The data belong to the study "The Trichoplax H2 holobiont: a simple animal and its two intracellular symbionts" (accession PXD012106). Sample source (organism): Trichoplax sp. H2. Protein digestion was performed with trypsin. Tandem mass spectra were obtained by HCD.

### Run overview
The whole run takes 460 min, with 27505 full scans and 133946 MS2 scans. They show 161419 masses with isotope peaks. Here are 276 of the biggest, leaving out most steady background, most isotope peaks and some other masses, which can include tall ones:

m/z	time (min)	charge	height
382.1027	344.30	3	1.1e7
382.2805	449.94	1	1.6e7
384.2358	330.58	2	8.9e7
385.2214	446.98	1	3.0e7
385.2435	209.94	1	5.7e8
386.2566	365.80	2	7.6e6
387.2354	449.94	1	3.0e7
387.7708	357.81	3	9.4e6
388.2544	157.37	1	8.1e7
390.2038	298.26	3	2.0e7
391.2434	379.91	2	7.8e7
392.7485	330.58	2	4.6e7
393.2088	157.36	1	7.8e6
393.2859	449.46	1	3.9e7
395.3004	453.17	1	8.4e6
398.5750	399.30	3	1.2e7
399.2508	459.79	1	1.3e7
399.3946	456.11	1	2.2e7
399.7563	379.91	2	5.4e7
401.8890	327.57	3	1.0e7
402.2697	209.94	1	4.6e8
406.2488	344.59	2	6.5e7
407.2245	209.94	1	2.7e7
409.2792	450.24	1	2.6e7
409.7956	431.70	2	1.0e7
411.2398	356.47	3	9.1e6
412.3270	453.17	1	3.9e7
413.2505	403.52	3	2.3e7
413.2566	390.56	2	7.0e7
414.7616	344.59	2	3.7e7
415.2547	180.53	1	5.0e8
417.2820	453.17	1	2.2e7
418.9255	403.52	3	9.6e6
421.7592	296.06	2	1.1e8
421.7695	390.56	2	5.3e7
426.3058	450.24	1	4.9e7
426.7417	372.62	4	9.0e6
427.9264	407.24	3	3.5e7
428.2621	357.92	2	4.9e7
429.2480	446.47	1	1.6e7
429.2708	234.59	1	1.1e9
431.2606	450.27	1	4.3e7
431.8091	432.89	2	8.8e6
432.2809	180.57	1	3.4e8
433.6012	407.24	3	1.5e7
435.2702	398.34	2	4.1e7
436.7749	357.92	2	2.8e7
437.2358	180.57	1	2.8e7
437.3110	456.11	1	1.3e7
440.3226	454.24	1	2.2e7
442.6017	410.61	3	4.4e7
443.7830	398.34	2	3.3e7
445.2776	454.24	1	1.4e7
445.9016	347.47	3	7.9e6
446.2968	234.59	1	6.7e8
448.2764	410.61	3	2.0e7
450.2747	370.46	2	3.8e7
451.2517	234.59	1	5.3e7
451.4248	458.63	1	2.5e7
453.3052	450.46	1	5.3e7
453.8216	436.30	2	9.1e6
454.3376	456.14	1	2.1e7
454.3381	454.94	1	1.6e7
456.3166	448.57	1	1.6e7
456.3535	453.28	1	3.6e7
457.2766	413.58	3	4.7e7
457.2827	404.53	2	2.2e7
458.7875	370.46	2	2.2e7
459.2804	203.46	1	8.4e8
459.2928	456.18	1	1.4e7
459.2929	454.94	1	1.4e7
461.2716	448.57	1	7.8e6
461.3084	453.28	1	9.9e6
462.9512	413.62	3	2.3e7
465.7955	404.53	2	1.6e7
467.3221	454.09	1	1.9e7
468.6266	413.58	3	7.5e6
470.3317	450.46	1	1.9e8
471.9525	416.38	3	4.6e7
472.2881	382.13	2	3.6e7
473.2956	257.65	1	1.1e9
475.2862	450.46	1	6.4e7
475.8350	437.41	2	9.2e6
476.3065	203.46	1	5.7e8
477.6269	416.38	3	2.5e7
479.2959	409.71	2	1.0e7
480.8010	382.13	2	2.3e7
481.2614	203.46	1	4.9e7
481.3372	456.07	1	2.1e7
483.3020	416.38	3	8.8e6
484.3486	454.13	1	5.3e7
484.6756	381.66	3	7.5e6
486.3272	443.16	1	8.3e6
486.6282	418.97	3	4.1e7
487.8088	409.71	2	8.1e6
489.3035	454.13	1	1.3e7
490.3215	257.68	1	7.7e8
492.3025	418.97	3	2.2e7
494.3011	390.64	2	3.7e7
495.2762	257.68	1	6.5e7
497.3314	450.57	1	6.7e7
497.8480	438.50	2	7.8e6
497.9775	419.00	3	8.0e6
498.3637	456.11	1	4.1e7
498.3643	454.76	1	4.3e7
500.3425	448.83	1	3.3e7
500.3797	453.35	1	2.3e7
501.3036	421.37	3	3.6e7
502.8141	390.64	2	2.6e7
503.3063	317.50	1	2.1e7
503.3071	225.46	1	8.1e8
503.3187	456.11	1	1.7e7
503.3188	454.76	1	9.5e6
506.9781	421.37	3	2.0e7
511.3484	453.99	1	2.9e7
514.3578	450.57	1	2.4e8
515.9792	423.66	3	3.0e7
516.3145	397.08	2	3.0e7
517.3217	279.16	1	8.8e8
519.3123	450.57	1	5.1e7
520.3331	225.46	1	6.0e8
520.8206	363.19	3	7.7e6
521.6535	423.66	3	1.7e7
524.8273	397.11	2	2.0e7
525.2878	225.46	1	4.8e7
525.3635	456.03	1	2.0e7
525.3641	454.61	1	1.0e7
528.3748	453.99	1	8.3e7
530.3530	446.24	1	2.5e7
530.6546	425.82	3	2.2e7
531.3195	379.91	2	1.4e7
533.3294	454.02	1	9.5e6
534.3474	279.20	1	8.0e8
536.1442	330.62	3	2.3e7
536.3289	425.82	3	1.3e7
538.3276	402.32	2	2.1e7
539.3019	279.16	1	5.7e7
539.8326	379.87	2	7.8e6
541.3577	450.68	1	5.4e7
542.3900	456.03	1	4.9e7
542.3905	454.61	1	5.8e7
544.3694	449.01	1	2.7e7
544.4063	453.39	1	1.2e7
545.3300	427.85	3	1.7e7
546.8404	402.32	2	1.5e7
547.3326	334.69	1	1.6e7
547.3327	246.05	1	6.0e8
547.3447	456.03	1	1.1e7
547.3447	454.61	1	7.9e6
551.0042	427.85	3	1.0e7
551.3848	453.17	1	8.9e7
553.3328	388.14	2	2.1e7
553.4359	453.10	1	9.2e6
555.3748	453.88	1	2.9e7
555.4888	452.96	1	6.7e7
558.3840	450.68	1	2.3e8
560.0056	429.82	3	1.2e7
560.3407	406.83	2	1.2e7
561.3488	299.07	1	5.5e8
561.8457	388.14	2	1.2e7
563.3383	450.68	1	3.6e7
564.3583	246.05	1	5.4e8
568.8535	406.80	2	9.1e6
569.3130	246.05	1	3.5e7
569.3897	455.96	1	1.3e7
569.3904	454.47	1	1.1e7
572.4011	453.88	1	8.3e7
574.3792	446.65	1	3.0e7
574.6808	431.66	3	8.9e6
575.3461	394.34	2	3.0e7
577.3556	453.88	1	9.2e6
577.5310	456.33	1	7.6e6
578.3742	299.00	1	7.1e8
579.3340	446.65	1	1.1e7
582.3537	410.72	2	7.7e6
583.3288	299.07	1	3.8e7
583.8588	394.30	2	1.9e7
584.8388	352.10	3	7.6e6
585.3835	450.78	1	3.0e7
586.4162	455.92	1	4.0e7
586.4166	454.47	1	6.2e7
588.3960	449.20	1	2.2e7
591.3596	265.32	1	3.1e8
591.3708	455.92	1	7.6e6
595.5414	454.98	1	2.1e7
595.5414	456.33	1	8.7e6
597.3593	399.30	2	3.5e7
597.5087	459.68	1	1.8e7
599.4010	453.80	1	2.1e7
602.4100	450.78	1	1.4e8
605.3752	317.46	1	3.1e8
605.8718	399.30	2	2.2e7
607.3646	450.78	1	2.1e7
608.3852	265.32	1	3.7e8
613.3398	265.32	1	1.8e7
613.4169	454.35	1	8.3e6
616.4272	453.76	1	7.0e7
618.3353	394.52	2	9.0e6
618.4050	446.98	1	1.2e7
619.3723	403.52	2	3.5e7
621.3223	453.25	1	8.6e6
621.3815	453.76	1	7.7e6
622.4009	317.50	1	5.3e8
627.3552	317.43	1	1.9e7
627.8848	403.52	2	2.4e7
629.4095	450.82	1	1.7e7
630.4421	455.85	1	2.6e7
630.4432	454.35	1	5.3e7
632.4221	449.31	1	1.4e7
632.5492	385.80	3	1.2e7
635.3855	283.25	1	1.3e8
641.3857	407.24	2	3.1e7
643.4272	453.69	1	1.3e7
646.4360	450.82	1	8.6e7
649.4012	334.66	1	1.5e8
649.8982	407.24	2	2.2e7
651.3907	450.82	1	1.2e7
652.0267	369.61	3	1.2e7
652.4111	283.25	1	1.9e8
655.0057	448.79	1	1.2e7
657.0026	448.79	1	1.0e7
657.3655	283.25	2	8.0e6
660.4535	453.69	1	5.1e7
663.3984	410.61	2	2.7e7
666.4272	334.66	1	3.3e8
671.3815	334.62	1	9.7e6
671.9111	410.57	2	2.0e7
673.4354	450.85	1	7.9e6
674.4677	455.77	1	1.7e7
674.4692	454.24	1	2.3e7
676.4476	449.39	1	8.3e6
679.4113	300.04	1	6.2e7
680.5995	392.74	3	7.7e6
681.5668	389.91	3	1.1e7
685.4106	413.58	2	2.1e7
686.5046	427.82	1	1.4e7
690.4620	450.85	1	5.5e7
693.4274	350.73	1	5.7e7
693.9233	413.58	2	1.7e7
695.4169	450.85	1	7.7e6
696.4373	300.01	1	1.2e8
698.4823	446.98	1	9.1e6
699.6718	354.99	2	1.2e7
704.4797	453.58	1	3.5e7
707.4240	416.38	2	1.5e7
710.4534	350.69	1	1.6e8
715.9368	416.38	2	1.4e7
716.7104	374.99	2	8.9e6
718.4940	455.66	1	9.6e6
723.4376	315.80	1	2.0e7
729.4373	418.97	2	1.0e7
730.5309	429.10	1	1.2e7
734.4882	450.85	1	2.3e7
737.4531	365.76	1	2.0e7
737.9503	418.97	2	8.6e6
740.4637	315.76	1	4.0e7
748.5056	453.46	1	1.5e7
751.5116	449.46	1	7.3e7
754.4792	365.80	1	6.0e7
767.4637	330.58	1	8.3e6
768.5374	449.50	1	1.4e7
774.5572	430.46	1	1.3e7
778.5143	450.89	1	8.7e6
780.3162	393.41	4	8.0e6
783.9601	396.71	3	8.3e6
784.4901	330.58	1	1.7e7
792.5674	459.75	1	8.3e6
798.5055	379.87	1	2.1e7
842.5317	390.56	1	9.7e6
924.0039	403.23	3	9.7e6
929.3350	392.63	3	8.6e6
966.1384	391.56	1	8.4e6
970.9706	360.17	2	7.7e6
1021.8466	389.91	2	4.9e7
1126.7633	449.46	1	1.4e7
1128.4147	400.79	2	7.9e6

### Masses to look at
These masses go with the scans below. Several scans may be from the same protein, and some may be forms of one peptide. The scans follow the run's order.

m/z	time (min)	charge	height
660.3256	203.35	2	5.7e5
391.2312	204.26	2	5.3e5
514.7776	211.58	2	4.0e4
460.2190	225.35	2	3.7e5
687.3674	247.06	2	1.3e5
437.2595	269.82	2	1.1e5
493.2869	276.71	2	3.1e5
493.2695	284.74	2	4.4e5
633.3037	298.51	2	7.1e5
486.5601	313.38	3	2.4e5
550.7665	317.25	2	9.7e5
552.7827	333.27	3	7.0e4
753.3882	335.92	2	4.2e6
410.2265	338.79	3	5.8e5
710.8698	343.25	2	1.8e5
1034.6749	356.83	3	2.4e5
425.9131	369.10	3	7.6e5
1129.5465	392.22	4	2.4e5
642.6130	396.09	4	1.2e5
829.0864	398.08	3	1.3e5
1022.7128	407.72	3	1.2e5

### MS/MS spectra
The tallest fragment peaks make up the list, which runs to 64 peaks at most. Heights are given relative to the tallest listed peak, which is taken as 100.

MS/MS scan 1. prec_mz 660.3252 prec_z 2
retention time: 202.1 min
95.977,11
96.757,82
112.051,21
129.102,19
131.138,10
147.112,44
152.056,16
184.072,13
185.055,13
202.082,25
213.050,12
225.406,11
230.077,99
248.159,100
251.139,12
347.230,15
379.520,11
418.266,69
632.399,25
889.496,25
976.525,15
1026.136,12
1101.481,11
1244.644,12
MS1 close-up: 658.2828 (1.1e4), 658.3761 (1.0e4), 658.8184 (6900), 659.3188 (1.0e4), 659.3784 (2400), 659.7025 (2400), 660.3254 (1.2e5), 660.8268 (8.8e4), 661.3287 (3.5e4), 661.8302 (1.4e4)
Best hit: NDNSEQTIAVTK [0.99]
From: Peptidase S1 domain-containing protein (TRIADDRAFT_63971, B3RWR7, Trichoplax adhaerens)
Annotated peaks: y1 147.112, y2 248.159, y3 347.230, y4 418.266, y6 632.399, y8 889.496, y9 976.525, b2 230.077, y1-H2O 129.102, b2-NH3 213.050, a2 202.082

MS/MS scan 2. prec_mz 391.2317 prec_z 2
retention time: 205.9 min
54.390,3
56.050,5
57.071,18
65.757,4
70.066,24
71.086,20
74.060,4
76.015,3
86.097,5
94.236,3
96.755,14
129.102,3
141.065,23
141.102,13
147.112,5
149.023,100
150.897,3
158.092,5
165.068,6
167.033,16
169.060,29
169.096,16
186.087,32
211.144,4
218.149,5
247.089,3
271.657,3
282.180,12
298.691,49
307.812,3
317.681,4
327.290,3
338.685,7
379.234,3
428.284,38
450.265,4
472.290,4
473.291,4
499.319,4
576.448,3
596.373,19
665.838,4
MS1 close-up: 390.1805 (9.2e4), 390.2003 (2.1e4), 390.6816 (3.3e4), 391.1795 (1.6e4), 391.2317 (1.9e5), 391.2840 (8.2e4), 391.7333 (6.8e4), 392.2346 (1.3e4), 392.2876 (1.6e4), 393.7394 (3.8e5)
Best hit: ANPAPLAK [0.99]
From: Large ribosomal subunit protein uL18 (TRIADDRAFT_37180, B3RNF8, Trichoplax adhaerens)
Annotated peaks: y1 147.112, y2 218.149, y4 428.284, y5 499.319, y6 596.373, y6++ 298.691, b2 186.087, y1-H2O 129.102, b2-NH3 169.060, a2 158.092, internal-PA-CO 141.102, internal-PA 169.096, internal-PL 211.144, internal-APL 282.180, internal-PAPL 379.234, internal-PAPLA 450.265, immonium P 70.066, immonium L/I 86.097

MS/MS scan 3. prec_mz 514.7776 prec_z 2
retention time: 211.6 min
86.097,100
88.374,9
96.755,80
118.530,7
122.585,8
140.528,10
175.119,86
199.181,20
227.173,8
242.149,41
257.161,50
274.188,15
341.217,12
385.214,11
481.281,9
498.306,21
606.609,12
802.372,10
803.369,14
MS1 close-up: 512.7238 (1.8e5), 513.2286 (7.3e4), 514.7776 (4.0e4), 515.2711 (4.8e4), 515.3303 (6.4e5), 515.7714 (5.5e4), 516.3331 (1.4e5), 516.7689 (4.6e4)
Best hit: IINGQNDVR [0.95]
From: Peptidase S1 domain-containing protein (TRIADDRAFT_63971, B3RWR7, Trichoplax adhaerens)
Annotated peaks: y1 175.119, y2 274.188, y7 802.372, b2 227.173, b3 341.217, y2-NH3 257.161, a2 199.181, immonium L/I 86.097

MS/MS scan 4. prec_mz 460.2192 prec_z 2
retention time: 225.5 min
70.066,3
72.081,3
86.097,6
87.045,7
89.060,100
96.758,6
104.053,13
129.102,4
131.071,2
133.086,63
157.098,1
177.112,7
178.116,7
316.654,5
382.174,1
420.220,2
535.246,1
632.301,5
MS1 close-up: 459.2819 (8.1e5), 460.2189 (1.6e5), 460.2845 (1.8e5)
Best hit: GVMPDGTSR [0.99]
From: S-(hydroxymethyl)glutathione dehydrogenase (TRIADDRAFT_55892, B3RW57, Trichoplax adhaerens)
Annotated peaks: y4 420.220, y5 535.246, y6 632.301, y6++ 316.654, y7++ 382.174, b2 157.098, a2 129.102, immonium P 70.066, immonium V 72.081, immonium M 104.053

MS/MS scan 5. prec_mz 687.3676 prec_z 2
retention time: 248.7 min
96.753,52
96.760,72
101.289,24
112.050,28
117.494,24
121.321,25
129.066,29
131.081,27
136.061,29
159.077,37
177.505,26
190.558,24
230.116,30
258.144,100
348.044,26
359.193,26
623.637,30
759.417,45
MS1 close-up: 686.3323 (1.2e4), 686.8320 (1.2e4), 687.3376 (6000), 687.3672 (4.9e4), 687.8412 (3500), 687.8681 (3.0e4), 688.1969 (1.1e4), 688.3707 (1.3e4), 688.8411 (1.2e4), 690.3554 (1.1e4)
Best hit: SAVTQQSPSLVEK [0.90]
From: Uncharacterized protein (TRIADDRAFT_24576, B3RTK8, Trichoplax adhaerens)
Annotated peaks: y7 759.417, b2 159.077, b3 258.144, b4 359.193, a2 131.081

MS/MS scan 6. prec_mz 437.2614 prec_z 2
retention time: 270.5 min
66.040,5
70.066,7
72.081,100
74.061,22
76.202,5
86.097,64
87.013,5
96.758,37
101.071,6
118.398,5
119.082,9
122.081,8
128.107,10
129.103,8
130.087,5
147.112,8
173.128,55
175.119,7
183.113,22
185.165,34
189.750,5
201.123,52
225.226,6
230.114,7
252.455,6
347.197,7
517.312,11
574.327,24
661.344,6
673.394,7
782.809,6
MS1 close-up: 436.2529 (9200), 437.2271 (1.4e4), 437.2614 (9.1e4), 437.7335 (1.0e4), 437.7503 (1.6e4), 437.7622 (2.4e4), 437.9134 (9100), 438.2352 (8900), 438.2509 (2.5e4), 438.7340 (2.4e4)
Best hit: VTVGGIATR [0.98]
From: DOMON domain-containing protein (TRIADDRAFT_37522, B3RUZ5, Trichoplax adhaerens)
Annotated peaks: y1 175.119, y3 347.197, y5 517.312, y6 574.327, y7 673.394, b2 201.123, b2-H2O 183.113, a2 173.128, immonium V 72.081, immonium T 74.061, immonium L/I 86.097

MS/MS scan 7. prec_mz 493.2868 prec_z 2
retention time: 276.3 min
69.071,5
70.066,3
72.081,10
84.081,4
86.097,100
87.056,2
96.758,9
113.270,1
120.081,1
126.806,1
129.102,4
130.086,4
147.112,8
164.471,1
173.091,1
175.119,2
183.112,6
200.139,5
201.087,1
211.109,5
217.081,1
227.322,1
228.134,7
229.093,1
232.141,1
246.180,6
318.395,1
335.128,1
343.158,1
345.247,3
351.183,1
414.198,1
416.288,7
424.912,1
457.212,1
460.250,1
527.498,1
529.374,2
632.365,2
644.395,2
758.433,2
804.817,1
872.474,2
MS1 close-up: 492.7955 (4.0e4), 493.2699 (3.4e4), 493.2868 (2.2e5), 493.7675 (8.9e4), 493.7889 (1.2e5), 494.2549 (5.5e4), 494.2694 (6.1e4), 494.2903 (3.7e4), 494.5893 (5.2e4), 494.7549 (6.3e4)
Best hit: INNDIAVVK [0.80] / LNNDIAVVK [0.20]
The I/L forms fit the peaks equally well.
From: Peptidase S1 domain-containing protein (TRIADDRAFT_63971, B3RWR7, Trichoplax adhaerens)
Annotated peaks, assuming the first: y1 147.112, y2 246.180, y3 345.247, y4 416.288, y5 529.374, y6 644.395, y7 758.433, y8 872.474, b2 228.134, b4 457.212, y1-H2O 129.102, y1-NH3 130.086, b2-NH3 211.109, a2 200.139, internal-NN 229.093, internal-NDI 343.158, internal-NDIA 414.198, immonium V 72.081, immonium K-NH3 84.081, immonium L/I 86.097, immonium N 87.056

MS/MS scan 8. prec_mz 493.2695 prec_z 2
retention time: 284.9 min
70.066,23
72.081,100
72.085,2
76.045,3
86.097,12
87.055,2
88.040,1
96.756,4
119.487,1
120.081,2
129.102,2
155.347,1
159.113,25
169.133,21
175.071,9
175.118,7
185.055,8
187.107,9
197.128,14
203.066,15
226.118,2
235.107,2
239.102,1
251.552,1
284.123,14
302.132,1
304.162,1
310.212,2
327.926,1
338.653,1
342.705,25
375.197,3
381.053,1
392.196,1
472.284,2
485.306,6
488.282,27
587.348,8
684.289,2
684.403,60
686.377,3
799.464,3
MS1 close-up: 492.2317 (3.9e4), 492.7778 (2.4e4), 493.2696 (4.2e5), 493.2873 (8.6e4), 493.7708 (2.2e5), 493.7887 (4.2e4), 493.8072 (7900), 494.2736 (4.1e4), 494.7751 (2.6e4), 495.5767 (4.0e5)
Best hit: DSVPVLAER [0.99]
From: S-(hydroxymethyl)glutathione dehydrogenase (TRIADDRAFT_55892, B3RW57, Trichoplax adhaerens)
Annotated peaks: y1 175.118, y2 304.162, y3 375.197, y4 488.282, y5 587.348, y6 684.403, y6++ 342.705, b2 203.066, b3 302.132, b2-H2O 185.055, b3-H2O 284.123, a1 88.040, a2 175.071, internal-SV-CO 159.113, internal-VP-CO 169.133, internal-SV 187.107, internal-VP 197.128, internal-PVL 310.212, immonium P 70.066, immonium V 72.081, immonium L/I 86.097

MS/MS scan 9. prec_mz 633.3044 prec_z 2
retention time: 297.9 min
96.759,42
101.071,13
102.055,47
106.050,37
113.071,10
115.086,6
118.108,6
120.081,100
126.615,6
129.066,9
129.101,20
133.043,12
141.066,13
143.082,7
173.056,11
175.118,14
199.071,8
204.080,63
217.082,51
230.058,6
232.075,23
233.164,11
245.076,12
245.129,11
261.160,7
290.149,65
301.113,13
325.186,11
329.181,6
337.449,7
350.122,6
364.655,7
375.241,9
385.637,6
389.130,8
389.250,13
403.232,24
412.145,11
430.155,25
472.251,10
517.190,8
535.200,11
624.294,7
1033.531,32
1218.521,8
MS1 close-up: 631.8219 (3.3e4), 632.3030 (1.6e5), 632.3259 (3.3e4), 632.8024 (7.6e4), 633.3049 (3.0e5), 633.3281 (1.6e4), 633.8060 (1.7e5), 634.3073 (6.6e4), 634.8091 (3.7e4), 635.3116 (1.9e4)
Best hit: AAFLQSLGAGDES [0.99]
From: Large ribosomal subunit protein uL18 (TRIADDRAFT_37180, B3RNF8, Trichoplax adhaerens)
Annotated peaks: y1 106.050, y3 350.122, y6 535.200, b2 143.082, b3 290.149, b4 403.232, y2-H2O 217.082, y4-H2O 389.130, y6-H2O 517.190, a2 115.086, a4 375.241, precursor-H2O++ 624.294, internal-GAGD 301.113, internal-LQS 329.181, immonium Q 101.071, immonium E 102.055, immonium F 120.081

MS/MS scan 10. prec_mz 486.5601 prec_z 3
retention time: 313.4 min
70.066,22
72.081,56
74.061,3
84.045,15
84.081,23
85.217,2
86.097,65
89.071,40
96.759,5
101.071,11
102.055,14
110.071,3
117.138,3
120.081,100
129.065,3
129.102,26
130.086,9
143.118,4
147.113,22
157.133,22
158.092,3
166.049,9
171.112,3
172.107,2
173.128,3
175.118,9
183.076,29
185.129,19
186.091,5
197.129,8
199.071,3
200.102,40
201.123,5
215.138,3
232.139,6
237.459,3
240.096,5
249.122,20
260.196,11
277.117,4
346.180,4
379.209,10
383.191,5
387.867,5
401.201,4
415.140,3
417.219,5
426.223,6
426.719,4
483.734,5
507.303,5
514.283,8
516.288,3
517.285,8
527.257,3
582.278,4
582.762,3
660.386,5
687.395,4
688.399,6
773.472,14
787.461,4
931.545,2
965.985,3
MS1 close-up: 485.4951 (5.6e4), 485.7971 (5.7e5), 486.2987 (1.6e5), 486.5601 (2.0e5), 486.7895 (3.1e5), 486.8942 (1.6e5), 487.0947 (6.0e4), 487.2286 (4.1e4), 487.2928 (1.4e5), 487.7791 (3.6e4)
Best hit: FEQSDTNEKFGR [0.99]
From: Rab GDP dissociation inhibitor (TRIADDRAFT_35792, B3RUT3, Trichoplax adhaerens)
Annotated peaks: y1 175.118, y2 232.139, y3 379.209, y4 507.303, y7++ 426.223, y8++ 483.734, y9++ 527.257, b2 277.117, y1-NH3 158.092, y7-H2O++ 417.219, y10-H2O++ 582.278, y10-NH3++ 582.762, a2 249.122, immonium T 74.061, immonium E-H2O 84.045, immonium K-NH3 84.081, immonium Q 101.071, immonium E 102.055, immonium F 120.081

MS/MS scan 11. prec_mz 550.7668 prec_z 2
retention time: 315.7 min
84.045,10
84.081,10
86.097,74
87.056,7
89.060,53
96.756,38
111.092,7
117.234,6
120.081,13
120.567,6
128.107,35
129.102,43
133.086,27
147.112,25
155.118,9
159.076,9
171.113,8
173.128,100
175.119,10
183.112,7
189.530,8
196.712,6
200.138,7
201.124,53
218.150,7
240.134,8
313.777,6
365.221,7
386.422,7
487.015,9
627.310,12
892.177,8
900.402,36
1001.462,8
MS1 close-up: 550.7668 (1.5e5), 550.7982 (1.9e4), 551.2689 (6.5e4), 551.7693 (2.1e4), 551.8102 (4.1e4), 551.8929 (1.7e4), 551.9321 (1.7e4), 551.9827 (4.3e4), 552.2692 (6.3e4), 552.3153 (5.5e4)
Best hit: VTGSEFDFAK [0.99]
From: Rab GDP dissociation inhibitor (TRIADDRAFT_35792, B3RUT3, Trichoplax adhaerens)
Annotated peaks: y1 147.112, y2 218.150, y3 365.221, y5 627.310, y8 900.402, y9 1001.462, b2 201.124, y1-H2O 129.102, y2-H2O 200.138, b2-H2O 183.112, b3-H2O 240.134, a2 173.128, internal-TG 159.076, immonium E-H2O 84.045, immonium K-NH3 84.081, immonium F 120.081

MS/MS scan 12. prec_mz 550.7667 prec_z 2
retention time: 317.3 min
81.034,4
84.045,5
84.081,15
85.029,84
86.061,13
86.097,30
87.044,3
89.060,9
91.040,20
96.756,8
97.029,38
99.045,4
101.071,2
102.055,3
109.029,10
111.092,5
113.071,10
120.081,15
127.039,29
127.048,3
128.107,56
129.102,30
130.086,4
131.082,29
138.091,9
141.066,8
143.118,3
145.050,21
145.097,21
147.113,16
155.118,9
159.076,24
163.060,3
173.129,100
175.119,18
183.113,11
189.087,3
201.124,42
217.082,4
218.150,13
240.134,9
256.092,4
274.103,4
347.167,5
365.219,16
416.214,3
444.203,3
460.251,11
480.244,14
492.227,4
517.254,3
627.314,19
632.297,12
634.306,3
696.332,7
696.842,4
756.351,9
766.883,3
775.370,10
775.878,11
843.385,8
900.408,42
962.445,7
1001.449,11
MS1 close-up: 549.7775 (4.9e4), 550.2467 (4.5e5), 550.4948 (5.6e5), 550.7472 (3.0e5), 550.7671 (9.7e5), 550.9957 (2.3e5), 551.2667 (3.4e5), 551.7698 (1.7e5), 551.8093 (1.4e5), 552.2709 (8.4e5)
Same precursor as scan 11, but 2 min later. Shared peaks include that scan's b2, y1, y2, y3, y5, y8 and y9.
Best hit: VTGSEFDFAK [0.99]
From: Rab GDP dissociation inhibitor (TRIADDRAFT_35792, B3RUT3, Trichoplax adhaerens)
Annotated peaks: y1 147.113, y2 218.150, y3 365.219, y4 480.244, y5 627.314, y6 756.351, y7 843.385, y8 900.408, y9 1001.449, b2 201.124, y1-H2O 129.102, y1-NH3 130.086, y9-H2O++ 492.227, b2-H2O 183.113, b3-H2O 240.134, a2 173.129, internal-GSE-H2O 256.092, internal-GSE 274.103, immonium E-H2O 84.045, immonium K-NH3 84.081, immonium E 102.055, immonium F 120.081

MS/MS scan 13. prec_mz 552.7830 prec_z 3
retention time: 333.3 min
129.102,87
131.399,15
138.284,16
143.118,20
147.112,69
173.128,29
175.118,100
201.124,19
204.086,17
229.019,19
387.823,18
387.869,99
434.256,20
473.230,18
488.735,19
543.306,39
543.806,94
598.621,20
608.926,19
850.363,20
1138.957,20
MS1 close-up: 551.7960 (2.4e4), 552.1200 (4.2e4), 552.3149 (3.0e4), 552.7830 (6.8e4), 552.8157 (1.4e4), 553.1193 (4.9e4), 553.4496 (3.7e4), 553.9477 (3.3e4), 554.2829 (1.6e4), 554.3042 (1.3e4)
Best hit: unassigned

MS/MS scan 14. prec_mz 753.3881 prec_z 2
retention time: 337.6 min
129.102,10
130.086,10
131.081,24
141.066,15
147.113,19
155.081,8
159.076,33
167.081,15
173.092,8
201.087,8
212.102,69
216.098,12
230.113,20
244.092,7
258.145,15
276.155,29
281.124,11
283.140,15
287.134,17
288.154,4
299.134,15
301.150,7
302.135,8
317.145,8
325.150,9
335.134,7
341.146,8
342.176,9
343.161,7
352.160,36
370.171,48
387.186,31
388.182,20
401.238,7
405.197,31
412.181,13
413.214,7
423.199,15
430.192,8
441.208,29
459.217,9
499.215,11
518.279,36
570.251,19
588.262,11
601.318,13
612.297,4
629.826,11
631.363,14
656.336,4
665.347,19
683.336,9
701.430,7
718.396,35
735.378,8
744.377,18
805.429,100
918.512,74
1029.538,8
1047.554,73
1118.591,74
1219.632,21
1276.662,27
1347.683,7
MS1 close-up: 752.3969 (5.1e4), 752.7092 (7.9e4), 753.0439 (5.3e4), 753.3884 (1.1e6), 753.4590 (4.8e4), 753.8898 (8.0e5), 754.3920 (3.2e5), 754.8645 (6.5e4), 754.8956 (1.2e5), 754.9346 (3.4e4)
Best hit: EKENRLM[Oxidation]AIEEK [0.40]
From: Cysteine--tRNA ligase, cytoplasmic (TRIADDRAFT_51757, B3RKT4, Trichoplax adhaerens), if the peptide is right
Annotated peaks: y1 147.113, y2 276.155, y3 405.197, y4 518.279, b2 258.145, b3 387.186, y1-H2O 129.102, y1-NH3 130.086, precursor-H2O++ 744.377

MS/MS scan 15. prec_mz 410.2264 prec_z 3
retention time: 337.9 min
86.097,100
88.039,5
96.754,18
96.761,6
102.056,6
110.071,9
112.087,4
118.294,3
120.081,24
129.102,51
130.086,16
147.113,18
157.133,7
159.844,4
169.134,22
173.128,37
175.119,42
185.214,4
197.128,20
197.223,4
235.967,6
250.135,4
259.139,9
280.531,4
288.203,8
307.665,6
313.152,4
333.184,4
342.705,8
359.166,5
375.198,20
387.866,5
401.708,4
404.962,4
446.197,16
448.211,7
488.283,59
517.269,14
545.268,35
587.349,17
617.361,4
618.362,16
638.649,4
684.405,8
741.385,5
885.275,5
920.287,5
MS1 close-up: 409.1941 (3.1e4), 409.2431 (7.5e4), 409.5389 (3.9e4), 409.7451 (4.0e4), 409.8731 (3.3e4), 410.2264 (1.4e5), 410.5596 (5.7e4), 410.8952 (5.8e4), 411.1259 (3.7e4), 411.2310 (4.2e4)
Against scan 8, this peptide measures about 243.13 Da heavier. Recurring here: scan 8's y1, y3, y4, y5, y6 and y6++. Shifted by that mass: scan 8's b2 to 446.197 (b4 here), b3 to 545.268 (b5 here).
Best hit: SRDSVPVLAER [0.99]
From: S-(hydroxymethyl)glutathione dehydrogenase (TRIADDRAFT_55892, B3RW57, Trichoplax adhaerens)
Annotated peaks: y1 175.119, y3 375.198, y4 488.283, y5 587.349, y6 684.405, y6++ 342.705, b3 359.166, b4 446.197, b5 545.268, b7 741.385, b6-NH3++ 313.152, a5 517.269, internal-VP-CO 169.134, internal-VP 197.128, immonium L/I 86.097, immonium D 88.039, immonium E 102.056, immonium R-NH3 112.087

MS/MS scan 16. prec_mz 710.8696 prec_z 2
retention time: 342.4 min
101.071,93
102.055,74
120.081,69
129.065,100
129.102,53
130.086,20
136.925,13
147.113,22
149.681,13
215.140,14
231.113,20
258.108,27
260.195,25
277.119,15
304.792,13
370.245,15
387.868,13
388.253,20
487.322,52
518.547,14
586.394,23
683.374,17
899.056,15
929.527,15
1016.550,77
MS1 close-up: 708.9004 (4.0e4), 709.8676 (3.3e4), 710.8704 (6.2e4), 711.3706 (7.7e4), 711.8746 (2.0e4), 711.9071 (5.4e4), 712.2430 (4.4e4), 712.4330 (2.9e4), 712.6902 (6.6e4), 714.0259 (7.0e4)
Best hit: GAEFSDEVVVQLK [0.99]
From: Acetyl-coenzyme A synthetase (TRIADDRAFT_27464, B3S2N4, Trichoplax adhaerens)
Annotated peaks: y1 147.113, y2 260.195, y3 388.253, y4 487.322, y5 586.394, y8 929.527, y9 1016.550, b2 129.065, b3 258.108, y1-H2O 129.102, y1-NH3 130.086, y3-H2O 370.245, a2 101.071, internal-EF 277.119, immonium E 102.055, immonium F 120.081

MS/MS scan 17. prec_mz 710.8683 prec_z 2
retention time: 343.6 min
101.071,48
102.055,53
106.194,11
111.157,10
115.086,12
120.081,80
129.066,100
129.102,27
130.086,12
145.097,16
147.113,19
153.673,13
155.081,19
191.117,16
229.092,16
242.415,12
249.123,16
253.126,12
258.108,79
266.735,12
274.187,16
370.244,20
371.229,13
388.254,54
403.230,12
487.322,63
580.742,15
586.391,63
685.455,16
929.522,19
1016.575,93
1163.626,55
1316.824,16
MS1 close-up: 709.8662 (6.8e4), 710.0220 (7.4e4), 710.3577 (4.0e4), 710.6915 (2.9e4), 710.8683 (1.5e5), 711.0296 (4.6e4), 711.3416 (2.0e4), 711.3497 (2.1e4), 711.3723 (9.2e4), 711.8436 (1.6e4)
The same precursor as scan 16. The peaks in common include that scan's b2, b3, y1, y3, y4, y5 and y8.
Best hit: GAEFSDEVVVQLK [0.99]
From: Acetyl-coenzyme A synthetase (TRIADDRAFT_27464, B3S2N4, Trichoplax adhaerens)
Annotated peaks: y1 147.113, y3 388.254, y4 487.322, y5 586.391, y6 685.455, y8 929.522, y10 1163.626, b2 129.066, b3 258.108, y1-H2O 129.102, y1-NH3 130.086, y3-H2O 370.244, y3-NH3 371.229, a2 101.071, immonium E 102.055, immonium F 120.081

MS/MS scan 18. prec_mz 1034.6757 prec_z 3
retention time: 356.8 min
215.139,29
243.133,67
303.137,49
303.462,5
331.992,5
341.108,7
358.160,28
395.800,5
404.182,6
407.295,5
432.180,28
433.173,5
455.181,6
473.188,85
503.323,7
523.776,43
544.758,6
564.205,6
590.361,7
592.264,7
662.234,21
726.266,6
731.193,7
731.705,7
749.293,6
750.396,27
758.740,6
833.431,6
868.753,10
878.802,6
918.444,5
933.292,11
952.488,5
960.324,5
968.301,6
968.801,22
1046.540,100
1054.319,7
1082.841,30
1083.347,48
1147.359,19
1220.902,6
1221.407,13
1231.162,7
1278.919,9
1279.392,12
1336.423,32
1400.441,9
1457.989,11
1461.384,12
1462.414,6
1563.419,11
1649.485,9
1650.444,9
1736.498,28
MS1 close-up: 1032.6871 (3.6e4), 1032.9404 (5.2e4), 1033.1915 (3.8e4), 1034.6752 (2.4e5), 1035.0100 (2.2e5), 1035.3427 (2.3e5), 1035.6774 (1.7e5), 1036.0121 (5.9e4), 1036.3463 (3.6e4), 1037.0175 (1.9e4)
Best hit: none found

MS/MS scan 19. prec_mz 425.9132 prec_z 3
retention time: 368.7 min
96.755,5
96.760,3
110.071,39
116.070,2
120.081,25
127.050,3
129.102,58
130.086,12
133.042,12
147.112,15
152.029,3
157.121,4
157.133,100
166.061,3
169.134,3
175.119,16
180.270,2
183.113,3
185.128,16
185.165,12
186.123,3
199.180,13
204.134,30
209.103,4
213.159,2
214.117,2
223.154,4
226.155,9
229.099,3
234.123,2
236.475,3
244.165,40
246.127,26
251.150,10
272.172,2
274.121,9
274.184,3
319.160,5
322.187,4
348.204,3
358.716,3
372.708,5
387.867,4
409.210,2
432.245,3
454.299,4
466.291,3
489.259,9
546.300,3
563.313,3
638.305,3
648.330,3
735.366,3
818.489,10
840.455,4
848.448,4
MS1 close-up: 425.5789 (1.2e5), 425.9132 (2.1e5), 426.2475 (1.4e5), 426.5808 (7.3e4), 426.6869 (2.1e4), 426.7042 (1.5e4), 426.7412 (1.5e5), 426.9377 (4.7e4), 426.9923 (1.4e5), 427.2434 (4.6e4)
Best hit: AIC[Carbamidomethyl]LLNHPIPK [0.95]
From: Rab GDP dissociation inhibitor (TRIADDRAFT_35792, B3RUT3, Trichoplax adhaerens)
Annotated peaks: y1 147.112, y2 244.165, y4 454.299, y7 818.489, y8++ 466.291, y9++ 546.300, b2 185.128, y1-H2O 129.102, y1-NH3 130.086, y2-H2O 226.155, a2 157.133, internal-IC[Carbamidomethyl]-CO 246.127, internal-IC[Carbamidomethyl] 274.121, internal-HPI 348.204, immonium H 110.071, immonium C(cam) 133.042

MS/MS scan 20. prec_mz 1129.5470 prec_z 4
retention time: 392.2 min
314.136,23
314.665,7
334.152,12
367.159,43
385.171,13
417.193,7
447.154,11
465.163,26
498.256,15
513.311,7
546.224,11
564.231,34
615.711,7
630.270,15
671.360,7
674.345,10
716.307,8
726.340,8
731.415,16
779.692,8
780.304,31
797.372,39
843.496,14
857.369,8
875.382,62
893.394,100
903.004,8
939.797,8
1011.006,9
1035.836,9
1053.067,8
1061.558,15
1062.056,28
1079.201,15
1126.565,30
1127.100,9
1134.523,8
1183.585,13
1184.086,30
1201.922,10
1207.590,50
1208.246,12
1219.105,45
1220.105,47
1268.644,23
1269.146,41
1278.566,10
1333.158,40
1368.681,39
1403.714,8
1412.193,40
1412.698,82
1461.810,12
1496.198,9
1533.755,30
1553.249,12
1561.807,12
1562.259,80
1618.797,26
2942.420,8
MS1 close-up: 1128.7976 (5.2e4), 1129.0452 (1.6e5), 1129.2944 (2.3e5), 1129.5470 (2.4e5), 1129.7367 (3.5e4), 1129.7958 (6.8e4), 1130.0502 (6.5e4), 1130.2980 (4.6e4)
Best hit: not identified

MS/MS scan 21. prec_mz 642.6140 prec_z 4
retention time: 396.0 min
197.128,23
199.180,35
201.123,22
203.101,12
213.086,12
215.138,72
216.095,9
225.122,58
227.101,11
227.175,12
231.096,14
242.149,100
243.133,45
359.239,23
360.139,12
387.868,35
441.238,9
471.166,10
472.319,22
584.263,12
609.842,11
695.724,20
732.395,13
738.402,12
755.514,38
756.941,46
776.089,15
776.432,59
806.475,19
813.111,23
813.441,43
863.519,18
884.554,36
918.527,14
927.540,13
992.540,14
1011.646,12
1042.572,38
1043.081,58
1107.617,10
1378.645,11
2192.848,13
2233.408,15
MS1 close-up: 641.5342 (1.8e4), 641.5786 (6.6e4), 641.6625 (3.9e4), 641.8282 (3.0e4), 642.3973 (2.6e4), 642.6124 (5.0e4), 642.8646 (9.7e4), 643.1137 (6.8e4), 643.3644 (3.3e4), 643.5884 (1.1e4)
Best hit: IQLETEELVKEQDKELGILLAR [0.90]
From: Uncharacterized protein (TRIADDRAFT_60737, B3S8T5, Trichoplax adhaerens)
Annotated peaks: y3 359.239, y4 472.319, y7 755.514, y8 884.554, y13++ 756.941, y14++ 806.475, y16++ 927.540, y18++ 1042.572, y19+++ 738.402, y20+++ 776.089, b2 242.149, y16-H2O++ 918.527, b2-NH3 225.122, internal-ETE 360.139, y18++ M+1 1043.081

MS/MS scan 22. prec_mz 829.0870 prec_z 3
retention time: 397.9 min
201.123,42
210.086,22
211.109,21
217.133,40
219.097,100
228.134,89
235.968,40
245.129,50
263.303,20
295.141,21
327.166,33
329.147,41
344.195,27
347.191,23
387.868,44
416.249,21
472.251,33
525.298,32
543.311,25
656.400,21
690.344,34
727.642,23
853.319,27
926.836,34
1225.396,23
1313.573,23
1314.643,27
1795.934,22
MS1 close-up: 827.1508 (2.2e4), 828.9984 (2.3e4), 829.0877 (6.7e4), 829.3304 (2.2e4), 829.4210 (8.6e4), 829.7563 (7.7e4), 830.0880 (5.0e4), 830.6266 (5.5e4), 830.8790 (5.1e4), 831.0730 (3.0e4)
Best hit: GTSVVVISPNDGIEEIANPFVQAE [0.60]
From: Sm domain-containing protein (TRIADDRAFT_55150, B3RU44, Trichoplax adhaerens), if the peptide is right
Annotated peaks: y2 219.097, y6 690.344, b6 543.311, b7 656.400, b18 1795.934, y3-H2O 329.147, b4-H2O 327.166, b6-H2O 525.298, internal-PFV 344.195

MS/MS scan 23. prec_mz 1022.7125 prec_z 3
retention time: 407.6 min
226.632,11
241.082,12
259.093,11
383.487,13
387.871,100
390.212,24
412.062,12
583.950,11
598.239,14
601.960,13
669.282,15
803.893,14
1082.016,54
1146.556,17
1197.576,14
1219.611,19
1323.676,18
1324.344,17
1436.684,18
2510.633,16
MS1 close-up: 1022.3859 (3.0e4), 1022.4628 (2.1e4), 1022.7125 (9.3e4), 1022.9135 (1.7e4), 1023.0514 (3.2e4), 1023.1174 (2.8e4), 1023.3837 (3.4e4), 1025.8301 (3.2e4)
Best hit: no reliable match

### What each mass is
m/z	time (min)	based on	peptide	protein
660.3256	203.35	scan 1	NDNSEQTIAVTK	Peptidase S1 domain-containing protein (B3RWR7)
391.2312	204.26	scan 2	ANPAPLAK	Large ribosomal subunit protein uL18 (B3RNF8)
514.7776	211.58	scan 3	IINGQNDVR	Peptidase S1 domain-containing protein (B3RWR7)
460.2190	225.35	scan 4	GVMPDGTSR	S-(hydroxymethyl)glutathione dehydrogenase (B3RW57)
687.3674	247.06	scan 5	SAVTQQSPSLVEK	Uncharacterized protein (B3RTK8)
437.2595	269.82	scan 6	VTVGGIATR	DOMON domain-containing protein (B3RUZ5)
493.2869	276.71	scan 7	INNDIAVVK (I or L uncertain)	Peptidase S1 domain-containing protein (B3RWR7)
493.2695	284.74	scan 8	DSVPVLAER	S-(hydroxymethyl)glutathione dehydrogenase (B3RW57)
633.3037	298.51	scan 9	AAFLQSLGAGDES	Large ribosomal subunit protein uL18 (B3RNF8)
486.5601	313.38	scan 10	FEQSDTNEKFGR	Rab GDP dissociation inhibitor (B3RUT3)
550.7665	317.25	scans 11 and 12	VTGSEFDFAK	Rab GDP dissociation inhibitor (B3RUT3)
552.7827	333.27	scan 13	not assigned	-
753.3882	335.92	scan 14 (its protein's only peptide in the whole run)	EKENRLM[Oxidation]AIEEK (only a guess)	Cysteine--tRNA ligase, cytoplasmic (B3RKT4), if the peptide is right (rests on one peptide)
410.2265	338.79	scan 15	SRDSVPVLAER	S-(hydroxymethyl)glutathione dehydrogenase (B3RW57)
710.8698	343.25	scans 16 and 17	GAEFSDEVVVQLK	Acetyl-coenzyme A synthetase (B3S2N4)
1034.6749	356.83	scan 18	not assigned	-
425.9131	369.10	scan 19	AIC[Carbamidomethyl]LLNHPIPK	Rab GDP dissociation inhibitor (B3RUT3)
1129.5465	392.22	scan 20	not assigned	-
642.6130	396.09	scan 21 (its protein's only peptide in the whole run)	IQLETEELVKEQDKELGILLAR	Uncharacterized protein (B3S8T5) (rests on one peptide)
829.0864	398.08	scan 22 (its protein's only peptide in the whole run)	GTSVVVISPNDGIEEIANPFVQAE (uncertain)	Sm domain-containing protein (B3RU44), if the peptide is right (rests on one peptide)
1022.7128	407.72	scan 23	not assigned	-

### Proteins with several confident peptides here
- Scans 1, 3 and 7: 3 peptides of Peptidase S1 domain-containing protein (TRIADDRAFT_63971, B3RWR7, Trichoplax adhaerens). These scans cover residues 50-58, 119-130 and 142-150 of its 287 residues.
- Scans 2 and 9: 2 peptides of Large ribosomal subunit protein uL18 (TRIADDRAFT_37180, B3RNF8, Trichoplax adhaerens). These scans cover residues 249-256 and 285-297 of its 297 residues.
- Scans 4, 8 and 15: 3 peptides of S-(hydroxymethyl)glutathione dehydrogenase (TRIADDRAFT_55892, B3RW57, Trichoplax adhaerens). These scans cover residues 124-132 and 327-337 of its 376 residues.
- Scans 10, 11, 12 and 19: 3 peptides of Rab GDP dissociation inhibitor (TRIADDRAFT_35792, B3RUT3, Trichoplax adhaerens). These scans cover residues 56-67, 299-309 and 423-432 of its 442 residues.